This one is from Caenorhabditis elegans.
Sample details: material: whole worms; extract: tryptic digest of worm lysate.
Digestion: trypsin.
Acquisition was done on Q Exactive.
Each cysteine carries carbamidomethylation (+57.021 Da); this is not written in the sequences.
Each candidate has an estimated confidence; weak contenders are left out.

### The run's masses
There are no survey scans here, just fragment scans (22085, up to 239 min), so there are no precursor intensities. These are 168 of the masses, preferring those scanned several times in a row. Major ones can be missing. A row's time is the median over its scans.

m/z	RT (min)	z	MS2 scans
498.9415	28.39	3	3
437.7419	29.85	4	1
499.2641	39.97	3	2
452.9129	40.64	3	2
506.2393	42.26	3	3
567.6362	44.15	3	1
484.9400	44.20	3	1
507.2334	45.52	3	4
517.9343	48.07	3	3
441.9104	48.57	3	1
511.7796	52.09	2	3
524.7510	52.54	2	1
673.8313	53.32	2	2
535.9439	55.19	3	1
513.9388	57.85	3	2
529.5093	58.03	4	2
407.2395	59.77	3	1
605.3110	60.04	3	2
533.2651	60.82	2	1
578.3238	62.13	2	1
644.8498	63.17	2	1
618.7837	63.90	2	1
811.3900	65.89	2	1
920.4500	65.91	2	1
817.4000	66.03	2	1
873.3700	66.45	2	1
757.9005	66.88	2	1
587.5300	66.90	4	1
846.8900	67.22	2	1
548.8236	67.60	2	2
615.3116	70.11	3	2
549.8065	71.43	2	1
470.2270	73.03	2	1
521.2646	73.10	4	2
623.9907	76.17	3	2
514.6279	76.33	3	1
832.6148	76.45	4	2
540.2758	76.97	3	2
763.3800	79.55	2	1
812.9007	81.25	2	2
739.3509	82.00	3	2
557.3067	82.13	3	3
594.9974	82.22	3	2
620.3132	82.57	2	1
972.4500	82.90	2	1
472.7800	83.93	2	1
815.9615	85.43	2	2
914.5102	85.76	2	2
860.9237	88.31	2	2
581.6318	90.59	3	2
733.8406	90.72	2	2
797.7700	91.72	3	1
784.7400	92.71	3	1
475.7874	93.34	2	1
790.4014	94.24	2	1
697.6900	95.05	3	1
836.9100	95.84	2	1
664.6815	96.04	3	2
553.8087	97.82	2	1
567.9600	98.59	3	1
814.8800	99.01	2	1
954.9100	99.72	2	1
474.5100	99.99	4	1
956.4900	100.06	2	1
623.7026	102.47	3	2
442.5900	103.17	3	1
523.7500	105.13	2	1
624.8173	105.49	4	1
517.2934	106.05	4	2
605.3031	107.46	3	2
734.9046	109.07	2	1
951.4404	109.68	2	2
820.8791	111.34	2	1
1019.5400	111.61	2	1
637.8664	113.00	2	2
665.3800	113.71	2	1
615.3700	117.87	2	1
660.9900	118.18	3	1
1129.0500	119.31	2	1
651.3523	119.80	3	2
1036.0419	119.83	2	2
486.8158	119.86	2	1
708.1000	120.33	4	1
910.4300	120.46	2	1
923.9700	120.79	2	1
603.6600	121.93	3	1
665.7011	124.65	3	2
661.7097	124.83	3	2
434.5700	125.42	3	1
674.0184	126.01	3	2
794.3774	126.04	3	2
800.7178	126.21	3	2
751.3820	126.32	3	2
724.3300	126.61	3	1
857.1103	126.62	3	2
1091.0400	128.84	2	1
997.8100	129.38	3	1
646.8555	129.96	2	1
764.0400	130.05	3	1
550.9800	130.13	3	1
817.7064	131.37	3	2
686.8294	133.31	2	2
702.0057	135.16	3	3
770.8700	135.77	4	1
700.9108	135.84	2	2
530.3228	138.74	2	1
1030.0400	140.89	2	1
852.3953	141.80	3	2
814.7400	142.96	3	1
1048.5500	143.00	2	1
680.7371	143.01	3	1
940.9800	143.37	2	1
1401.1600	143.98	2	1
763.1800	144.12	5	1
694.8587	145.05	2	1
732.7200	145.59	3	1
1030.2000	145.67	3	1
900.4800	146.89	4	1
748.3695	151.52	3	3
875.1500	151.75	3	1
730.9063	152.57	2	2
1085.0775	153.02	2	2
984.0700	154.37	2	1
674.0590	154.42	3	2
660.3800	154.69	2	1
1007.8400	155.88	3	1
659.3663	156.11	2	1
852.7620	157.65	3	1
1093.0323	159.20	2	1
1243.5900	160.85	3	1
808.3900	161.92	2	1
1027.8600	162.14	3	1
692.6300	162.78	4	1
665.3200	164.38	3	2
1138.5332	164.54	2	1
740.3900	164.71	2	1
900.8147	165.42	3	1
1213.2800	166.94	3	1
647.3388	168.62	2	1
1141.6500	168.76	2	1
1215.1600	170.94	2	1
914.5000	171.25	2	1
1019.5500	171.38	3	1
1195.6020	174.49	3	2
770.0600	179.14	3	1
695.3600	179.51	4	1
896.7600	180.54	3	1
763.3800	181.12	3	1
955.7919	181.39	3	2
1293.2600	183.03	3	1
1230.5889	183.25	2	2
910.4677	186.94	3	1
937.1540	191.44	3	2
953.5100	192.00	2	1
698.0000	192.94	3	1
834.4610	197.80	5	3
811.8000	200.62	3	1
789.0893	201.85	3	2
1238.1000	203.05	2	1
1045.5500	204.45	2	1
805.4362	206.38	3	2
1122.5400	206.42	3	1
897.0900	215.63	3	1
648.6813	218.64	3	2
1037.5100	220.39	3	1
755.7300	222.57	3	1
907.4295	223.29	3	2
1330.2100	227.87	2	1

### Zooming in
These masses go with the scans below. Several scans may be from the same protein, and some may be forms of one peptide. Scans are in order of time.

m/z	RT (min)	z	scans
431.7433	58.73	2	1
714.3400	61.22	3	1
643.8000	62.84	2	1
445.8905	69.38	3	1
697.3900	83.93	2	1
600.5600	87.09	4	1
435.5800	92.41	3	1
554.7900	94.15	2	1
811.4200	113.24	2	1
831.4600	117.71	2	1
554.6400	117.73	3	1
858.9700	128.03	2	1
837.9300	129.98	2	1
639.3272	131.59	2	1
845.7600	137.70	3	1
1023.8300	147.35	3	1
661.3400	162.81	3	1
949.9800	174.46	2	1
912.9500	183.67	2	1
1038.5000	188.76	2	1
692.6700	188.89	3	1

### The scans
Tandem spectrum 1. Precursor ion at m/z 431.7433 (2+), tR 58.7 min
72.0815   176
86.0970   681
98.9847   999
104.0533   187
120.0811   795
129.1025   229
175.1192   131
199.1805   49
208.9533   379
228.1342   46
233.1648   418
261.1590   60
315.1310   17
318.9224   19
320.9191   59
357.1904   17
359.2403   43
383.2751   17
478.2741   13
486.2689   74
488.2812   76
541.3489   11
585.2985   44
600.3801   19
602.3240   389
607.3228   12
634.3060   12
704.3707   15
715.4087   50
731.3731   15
Candidate: FLNEALR
How sure: high
Explained peaks:
immonium F	120.08
immonium L/I	86.10
a2	233.16
y5	602.32
y1	175.12
y4	488.28
b2	261.16
y6	715.41
int LN	228.13
y5-NH3	585.30
y3	359.24
b3-H2O	357.19
int NEA	315.13

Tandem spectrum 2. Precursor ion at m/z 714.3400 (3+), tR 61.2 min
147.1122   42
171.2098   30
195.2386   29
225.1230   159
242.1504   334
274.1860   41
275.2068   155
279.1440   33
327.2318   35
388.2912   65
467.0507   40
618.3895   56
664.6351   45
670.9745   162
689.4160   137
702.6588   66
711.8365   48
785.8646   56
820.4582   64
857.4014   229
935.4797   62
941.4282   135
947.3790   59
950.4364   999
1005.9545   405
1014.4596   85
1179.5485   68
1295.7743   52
Candidate: IQGEGSFDKDEDMATELKK
How sure: high
Explained peaks:
y17 2+	950.44
y18-NH3 2+	1005.95
b2	242.15
y15 2+	857.40
b2-NH3	225.12
y2	275.21
y6	689.42
y17-H2O 2+	941.43
y18 2+	1014.46
y10	1179.55
y3	388.29
y7	820.46
y8	935.48
y12 2+	711.84
y1	147.11

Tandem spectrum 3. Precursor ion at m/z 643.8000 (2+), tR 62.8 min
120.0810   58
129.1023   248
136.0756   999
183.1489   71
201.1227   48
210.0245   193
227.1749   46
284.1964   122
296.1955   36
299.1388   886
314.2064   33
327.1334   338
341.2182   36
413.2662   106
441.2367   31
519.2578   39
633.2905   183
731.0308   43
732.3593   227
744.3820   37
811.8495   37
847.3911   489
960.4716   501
Candidate: YYIDVNENTR
How sure: fairly high
Explained peaks:
immonium Y	136.08
a2	299.14
y8	960.47
y7	847.39
b2	327.13
y6	732.36
y5	633.29
y4	519.26

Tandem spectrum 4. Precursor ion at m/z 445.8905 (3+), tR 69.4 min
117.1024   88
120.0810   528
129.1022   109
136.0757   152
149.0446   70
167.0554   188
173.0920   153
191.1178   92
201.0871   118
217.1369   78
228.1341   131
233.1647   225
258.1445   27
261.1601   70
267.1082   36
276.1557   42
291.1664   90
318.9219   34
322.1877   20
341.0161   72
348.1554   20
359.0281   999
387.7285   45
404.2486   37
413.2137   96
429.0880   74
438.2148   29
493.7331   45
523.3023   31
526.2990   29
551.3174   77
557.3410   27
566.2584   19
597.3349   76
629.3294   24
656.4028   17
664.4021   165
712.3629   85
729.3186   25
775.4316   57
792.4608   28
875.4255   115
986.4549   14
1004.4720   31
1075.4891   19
Candidate: LFAEYDALHEK
How sure: high
Explained peaks:
immonium F	120.08
a2	233.16
immonium Y	136.08
y7	875.43
y1-H2O	129.10
y3	413.21
y6	712.36
y5	597.33
b2	261.16
y8-H2O 2+	493.73
y2	276.16
y8	1004.47
y7 2+	438.21
y4	526.30
y2-H2O	258.14
int ALH	322.19
int FAE	348.16
y8-H2O	986.45
Probable second peptide in the scan: VQIFLSGK (2+, m/z 446.27): b2 228.13, y3 291.17, y4 404.25, y5 551.32, y6 664.40, y7 792.46

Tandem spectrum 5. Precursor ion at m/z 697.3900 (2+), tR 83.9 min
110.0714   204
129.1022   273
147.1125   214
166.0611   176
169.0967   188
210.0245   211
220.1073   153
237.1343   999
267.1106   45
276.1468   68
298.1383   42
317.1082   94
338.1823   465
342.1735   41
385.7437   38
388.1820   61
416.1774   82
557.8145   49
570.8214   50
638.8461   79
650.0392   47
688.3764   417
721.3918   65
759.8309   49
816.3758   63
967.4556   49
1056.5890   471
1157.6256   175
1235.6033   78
Candidate: VHTPAEAIDLISK
How sure: fairly high
Explained peaks:
b2	237.13
y10	1056.59
b3	338.18
prec-H2O 2+	688.38
y1-H2O	129.10
y1	147.11
immonium H	110.07
int PA	169.10
y11	1157.63
y12-H2O 2+	638.85
int PAE	298.14

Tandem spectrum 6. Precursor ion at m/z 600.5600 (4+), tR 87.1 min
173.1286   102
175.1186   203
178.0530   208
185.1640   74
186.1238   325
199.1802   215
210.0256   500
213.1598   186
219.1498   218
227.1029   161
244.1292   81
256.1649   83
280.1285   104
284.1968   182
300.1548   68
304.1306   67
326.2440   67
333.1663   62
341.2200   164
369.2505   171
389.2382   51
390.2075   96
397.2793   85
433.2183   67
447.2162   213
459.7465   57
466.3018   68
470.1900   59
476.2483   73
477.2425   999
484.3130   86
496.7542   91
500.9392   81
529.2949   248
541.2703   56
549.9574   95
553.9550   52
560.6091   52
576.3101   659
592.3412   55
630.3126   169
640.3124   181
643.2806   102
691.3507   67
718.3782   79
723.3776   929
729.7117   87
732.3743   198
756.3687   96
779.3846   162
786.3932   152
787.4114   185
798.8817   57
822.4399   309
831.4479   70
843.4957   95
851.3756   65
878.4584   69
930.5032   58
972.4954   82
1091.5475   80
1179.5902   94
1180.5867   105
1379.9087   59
Candidate: NVHYEIHVVKPEMVFVSTNR via the M+1 peak
How sure: high
Explained peaks:
y4	477.24
y6	723.38
y5	576.31
a2	186.12
y7	822.44
b7 2+	447.22
y1	175.12
int PE	227.10
y10 M+1	1180.59
b5	643.28
y3	390.21
b6	756.37
y10	1179.59
b8 2+	496.75
b9	1091.55
b3-H2O	333.17

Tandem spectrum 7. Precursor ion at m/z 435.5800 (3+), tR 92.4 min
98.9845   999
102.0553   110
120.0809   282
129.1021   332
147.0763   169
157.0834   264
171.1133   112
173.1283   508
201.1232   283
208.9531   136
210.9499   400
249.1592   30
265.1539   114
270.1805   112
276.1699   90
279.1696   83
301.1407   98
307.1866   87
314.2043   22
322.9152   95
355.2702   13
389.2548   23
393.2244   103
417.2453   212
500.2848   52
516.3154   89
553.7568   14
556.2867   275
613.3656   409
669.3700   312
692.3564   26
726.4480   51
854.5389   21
Candidate: SSEFKIPVLER
How sure: high
Explained peaks:
y5	613.37
immonium F	120.08
y3	417.25
a2	147.08
immonium E	102.06
y4	516.32
y5 2+	307.19
y6	726.45
b6	692.36
int FKI	389.25
y7	854.54

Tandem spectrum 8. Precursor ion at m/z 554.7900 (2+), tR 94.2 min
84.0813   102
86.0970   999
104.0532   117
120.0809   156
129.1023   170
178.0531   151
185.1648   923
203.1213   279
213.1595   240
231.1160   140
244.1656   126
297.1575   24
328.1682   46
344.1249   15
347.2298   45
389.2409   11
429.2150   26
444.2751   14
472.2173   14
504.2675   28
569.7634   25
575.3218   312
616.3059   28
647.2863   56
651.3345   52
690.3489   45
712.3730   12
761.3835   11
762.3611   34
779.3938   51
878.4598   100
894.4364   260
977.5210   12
Candidate: MVVQFDELK
How sure: high
Explained peaks:
immonium L/I	86.10
a2	203.12
y1-H2O	129.10
immonium F	120.08
b2	231.12
immonium M	104.05
immonium K-NH3	84.08
y7	878.46
y5	651.33
y6	779.39
y6-NH3	762.36
y4	504.27
y8	977.52
y3	389.24
y6-H2O	761.38

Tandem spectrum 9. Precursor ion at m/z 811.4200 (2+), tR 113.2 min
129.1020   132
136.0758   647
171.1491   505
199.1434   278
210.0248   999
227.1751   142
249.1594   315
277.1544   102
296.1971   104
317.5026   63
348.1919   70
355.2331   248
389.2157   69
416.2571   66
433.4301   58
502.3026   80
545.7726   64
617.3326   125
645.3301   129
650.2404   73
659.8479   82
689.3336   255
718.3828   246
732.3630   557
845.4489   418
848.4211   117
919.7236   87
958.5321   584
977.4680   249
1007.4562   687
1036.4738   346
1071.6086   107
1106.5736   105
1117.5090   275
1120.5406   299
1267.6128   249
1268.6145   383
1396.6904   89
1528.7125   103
Candidate: ILQFLCETNSLQR
How sure: high
Explained peaks:
y8	1007.46
y10 M+1	1268.61
y9	1120.54
y11-H2O 2+	689.33
y10	1267.61
b3	355.23
y6	718.38
b2	227.18
y5	617.33
b4	502.30
int LQF	389.22
y3	416.26

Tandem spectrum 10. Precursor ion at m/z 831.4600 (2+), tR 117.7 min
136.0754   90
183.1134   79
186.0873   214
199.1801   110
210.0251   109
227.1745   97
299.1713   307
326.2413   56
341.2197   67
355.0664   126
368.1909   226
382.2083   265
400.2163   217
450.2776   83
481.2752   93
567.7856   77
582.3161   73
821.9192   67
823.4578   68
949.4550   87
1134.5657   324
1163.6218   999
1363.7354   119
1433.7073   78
Candidate: NAITVPMSALVDFRK
How sure: fairly high
Explained peaks:
y10	1163.62
b3	299.17
b4-H2O	382.21
b4	400.22
b2	186.09
y12	1363.74
b5-H2O	481.28
y3	450.28
y10 2+	582.32

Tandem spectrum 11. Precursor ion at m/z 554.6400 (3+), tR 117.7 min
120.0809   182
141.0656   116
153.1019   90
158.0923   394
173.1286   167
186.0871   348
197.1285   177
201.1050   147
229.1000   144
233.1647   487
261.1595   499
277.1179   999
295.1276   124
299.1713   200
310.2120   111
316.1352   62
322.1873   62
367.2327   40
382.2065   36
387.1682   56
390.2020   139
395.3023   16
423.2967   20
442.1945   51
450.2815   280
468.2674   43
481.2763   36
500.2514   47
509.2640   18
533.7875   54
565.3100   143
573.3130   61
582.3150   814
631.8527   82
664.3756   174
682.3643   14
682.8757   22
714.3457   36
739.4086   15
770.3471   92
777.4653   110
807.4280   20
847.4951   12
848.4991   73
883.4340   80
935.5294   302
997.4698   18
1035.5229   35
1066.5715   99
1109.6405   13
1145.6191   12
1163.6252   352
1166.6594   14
The same neutral mass as scan 10, at another charge and at about the same time. The peaks in common include that scan's b2, b3, y3, y10 and y10 2+.
Candidate: NAITVPMSALVDFRK
How sure: high
Explained peaks:
y10 2+	582.32
a2	158.09
y10	1163.63
b2	186.09
y8	935.53
y3	450.28
b3	299.17
immonium F	120.08
int VP	197.13
y5	664.38
int PM-CO	201.11
int PM	229.10
y4	565.31
y6	777.47
y9	1066.57
y11 2+	631.85
y7	848.50
y10-H2O 2+	573.31
int PMSA	387.17
y9 2+	533.79
int PMSAL	500.25
y8 2+	468.27
b5-H2O	481.28
b4-H2O	382.21
y12 2+	682.36
y10-H2O	1145.62

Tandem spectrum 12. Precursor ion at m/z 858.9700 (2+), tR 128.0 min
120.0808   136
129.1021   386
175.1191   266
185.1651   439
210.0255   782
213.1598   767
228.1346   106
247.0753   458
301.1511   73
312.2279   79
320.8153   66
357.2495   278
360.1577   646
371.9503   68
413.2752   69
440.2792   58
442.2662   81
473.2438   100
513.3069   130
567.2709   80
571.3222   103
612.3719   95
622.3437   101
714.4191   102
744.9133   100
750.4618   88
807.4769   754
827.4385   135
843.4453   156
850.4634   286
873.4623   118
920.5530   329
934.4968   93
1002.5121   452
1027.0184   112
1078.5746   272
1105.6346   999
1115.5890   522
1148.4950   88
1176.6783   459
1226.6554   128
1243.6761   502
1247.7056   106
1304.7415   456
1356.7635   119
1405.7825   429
Candidate: DMLIKLESDVTNPLK via the M+1 peak
How sure: high
Explained peaks:
b3	360.16
y10	1115.59
y11	1243.68
b2	247.08
y9	1002.51
y1-H2O	129.10
y3	357.25
y11-NH3	1226.66
y12	1356.76
y8	873.46
b6	714.42
y11 2+	622.34
b4	473.24

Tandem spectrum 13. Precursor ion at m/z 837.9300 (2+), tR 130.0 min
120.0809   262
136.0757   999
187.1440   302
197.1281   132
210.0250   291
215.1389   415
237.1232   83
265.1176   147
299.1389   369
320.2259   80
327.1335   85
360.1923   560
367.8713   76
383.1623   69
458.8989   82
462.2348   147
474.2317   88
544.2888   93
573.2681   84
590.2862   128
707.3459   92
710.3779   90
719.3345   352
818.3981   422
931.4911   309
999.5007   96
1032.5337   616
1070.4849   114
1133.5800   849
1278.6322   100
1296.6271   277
Candidate: ITYYTTLVEQWEK via the M+1 peak
How sure: high
Explained peaks:
immonium Y	136.08
y9	1133.58
y8	1032.53
b3-H2O	360.19
y6	818.40
b2	215.14
int YY-CO	299.14
y5	719.33
y7	931.49
a2	187.14
y10	1296.63
int TY	265.12
y3	462.23
b2-H2O	197.13
y4	590.29
y10-H2O	1278.63
int YY	327.13
y4-NH3	573.27
int TY-CO	237.12

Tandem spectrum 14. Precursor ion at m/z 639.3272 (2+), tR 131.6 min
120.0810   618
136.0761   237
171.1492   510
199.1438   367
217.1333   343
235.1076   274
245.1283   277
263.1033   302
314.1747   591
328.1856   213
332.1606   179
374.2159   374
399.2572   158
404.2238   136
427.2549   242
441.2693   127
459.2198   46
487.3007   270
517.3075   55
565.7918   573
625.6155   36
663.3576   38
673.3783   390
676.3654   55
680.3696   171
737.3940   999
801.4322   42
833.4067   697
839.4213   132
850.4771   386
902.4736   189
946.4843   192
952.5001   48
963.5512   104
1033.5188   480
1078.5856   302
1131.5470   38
Candidate: FPSICWLAAGR
How sure: high
Explained peaks:
y7	833.41
immonium F	120.08
y10 2+	565.79
y9	1033.52
y6	673.38
y4	374.22
a2	217.13
b2	245.13
y5	487.30
y8	946.48
b3	332.16
Probable second peptide in the scan: VVDLIGYIATRG (2+, m/z 638.87): b2 199.14, y4 404.22, b4 427.25, y5 517.31, y6 680.37, y7 737.39, y8 850.48, y10 1078.59

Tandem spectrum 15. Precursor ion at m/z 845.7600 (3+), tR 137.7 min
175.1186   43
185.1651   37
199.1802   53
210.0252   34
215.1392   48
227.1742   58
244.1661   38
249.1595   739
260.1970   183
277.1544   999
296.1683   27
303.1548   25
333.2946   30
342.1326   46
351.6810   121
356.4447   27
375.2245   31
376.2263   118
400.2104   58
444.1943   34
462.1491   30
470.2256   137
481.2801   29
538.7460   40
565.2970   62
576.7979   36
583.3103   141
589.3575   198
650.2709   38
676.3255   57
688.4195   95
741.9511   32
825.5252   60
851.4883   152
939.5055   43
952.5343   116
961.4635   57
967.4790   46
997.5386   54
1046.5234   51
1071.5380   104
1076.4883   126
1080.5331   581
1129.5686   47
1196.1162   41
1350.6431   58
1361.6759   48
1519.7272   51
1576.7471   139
Candidate: no confident match

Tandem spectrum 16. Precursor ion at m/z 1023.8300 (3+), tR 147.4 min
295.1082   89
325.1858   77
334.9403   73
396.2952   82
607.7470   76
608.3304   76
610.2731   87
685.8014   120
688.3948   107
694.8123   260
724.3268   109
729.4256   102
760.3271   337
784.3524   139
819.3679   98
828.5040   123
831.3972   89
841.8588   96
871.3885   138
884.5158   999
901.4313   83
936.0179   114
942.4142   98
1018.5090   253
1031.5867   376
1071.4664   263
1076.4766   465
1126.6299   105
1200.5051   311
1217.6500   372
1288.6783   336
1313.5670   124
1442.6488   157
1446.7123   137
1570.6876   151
Candidate: AADEFHIEYPSQMYVADAFPVQSNIVK
How sure: fairly high
Explained peaks:
y8	884.52
b9	1076.48
y9	1031.59
y11	1217.65
b13 2+	760.33
y12	1288.68
b12 2+	694.81
b7	784.35
b12-H2O 2+	685.80
y6	688.39
b14 2+	841.86
int MY	295.11
int PVQ	325.19
Probable second peptide in the scan: KPNYLIVDKQTTVQEIEEAFNGFCAR (3+, m/z 1024.19): y5 610.27, b6 729.43, y7 871.39, y9 1071.47, y10 1200.51, y13 1570.69

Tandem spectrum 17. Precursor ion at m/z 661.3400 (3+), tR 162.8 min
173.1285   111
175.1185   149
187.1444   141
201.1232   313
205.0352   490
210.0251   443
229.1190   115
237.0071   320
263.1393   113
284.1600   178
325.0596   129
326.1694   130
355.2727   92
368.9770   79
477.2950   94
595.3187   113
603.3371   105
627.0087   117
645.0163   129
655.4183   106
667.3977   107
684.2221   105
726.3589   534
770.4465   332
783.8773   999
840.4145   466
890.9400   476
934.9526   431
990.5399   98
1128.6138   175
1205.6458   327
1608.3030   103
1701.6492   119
Candidate: LSTIDMMMEIGVESLRR via the M+1 peak
How sure: fairly high
Explained peaks:
y13 2+	783.88
y12 2+	726.36
y15 2+	890.94
y14 2+	840.41
b2	201.12
b3-H2O	284.16
y1	175.12
int ID	229.12
y10 2+	595.32
a2	173.13

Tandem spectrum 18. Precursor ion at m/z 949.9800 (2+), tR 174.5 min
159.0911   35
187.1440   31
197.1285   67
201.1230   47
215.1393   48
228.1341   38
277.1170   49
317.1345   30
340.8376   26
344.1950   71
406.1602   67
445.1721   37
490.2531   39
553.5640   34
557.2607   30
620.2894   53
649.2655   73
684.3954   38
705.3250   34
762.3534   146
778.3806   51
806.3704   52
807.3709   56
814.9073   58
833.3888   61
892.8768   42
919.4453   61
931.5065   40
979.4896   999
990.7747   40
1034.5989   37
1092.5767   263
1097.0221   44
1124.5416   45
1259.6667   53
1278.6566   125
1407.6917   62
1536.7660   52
Candidate: no confident match
Some peaks fit a peptide that may have been co-isolated: LTFEEWLPMYEQLAK (2+, m/z 949.48): b2 215.14, b5 620.29, b6 806.37, y8 979.49, y9 1092.58, y10 1278.66, y11 1407.69

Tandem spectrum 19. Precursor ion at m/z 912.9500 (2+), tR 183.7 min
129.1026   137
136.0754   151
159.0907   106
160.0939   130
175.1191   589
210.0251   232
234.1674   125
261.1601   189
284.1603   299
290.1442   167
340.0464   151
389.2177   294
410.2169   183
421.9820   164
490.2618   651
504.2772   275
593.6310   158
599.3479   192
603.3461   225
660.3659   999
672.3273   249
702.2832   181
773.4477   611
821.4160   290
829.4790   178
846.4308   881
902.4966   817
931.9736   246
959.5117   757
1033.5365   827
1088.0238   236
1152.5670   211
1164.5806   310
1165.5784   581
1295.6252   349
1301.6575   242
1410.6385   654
Candidate: LSTIDMMMEIGVESLR
How sure: high
Explained peaks:
y6	660.37
y9	1033.54
y8	902.50
y12	1410.64
y7	773.45
y1	175.12
y11	1295.63
y10	1164.58
b3-H2O	284.16
y4	504.28
y5	603.35

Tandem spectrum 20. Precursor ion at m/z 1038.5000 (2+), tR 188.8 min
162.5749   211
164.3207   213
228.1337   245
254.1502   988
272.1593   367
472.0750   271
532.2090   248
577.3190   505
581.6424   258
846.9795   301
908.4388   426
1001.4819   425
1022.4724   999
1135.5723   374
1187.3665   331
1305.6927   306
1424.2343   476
Candidate: ASLLFDYMIDCVATIDTK
How sure: low
Explained peaks:
y9	1022.47
b3-H2O	254.15
y5	577.32
y10	1135.57
b3	272.16

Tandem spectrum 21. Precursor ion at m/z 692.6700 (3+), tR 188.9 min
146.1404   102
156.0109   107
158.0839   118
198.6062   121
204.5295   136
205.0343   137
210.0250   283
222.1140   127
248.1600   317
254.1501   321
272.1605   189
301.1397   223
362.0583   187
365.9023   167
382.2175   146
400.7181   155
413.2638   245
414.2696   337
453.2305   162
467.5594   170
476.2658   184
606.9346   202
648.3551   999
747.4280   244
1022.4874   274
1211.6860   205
Candidate: ASLLFDYMIDCVATIDTK
How sure: fairly high
Explained peaks:
y6	648.36
b3-H2O	254.15
y2	248.16
y9	1022.49
y7	747.43
b3	272.16
y4	476.27

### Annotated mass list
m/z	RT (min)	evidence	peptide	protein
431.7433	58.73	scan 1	FLNEALR	AAA domain-containing protein (Q9N5T2)
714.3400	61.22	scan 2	IQGEGSFDKDEDMATELKK	AAA domain-containing protein (Q9N5T2)
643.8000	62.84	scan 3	YYIDVNENTR	plp-1
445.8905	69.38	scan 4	LFAEYDALHEK	AAA domain-containing protein (Q9N5T2)
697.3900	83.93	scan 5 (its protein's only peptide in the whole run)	VHTPAEAIDLISK	gsk-3 (rests on one peptide)
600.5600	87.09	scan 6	NVHYEIHVVKPEMVFVSTNR via the M+1 peak	AAA domain-containing protein (Q9N5T2)
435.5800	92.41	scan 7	SSEFKIPVLER	zwl-1
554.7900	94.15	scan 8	MVVQFDELK	AAA domain-containing protein (Q9N5T2)
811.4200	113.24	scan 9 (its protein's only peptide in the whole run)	ILQFLCETNSLQR	scav-3 (rests on one peptide)
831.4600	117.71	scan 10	NAITVPMSALVDFRK	plp-1
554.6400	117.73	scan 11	NAITVPMSALVDFRK	plp-1
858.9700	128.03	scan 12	DMLIKLESDVTNPLK via the M+1 peak	AAA domain-containing protein (Q9N5T2)
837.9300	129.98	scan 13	ITYYTTLVEQWEK via the M+1 peak	AAA domain-containing protein (Q9N5T2)
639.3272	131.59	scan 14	FPSICWLAAGR	zwl-1
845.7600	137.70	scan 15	unknown	-
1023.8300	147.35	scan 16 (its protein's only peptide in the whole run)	AADEFHIEYPSQMYVADAFPVQSNIVK	mrpl-22 (rests on one peptide)
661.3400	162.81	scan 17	LSTIDMMMEIGVESLRR via the M+1 peak	zwl-1
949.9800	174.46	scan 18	unknown	-
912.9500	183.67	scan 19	LSTIDMMMEIGVESLR	zwl-1
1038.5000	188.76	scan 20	ASLLFDYMIDCVATIDTK (uncertain)	AAA domain-containing protein (Q9N5T2), if the peptide is right
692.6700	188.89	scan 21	ASLLFDYMIDCVATIDTK	AAA domain-containing protein (Q9N5T2)

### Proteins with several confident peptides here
- Scans 1, 2, 4, 6, 8, 12, 13 and 21: 8 peptides of AAA domain-containing protein (CELE_F45D11.14, Q9N5T2). These scans cover residues 25-35, 83-89, 176-184, 200-217, 237-251, 305-317, 336-354 and 373-392 of its 508 residues. Scan 20 may belong here too.
- Scans 3, 10 and 11: 2 peptides of Transcriptional activator plp-1 (plp-1, Q94230). These scans cover residues 29-38 and 201-215 of its 226 residues.
- Scans 7, 14, 17 and 19: 4 peptides of Protein zwilch homolog (zwl-1, Q95XP9). These scans cover residues 182-192 and 414-441 of its 630 residues.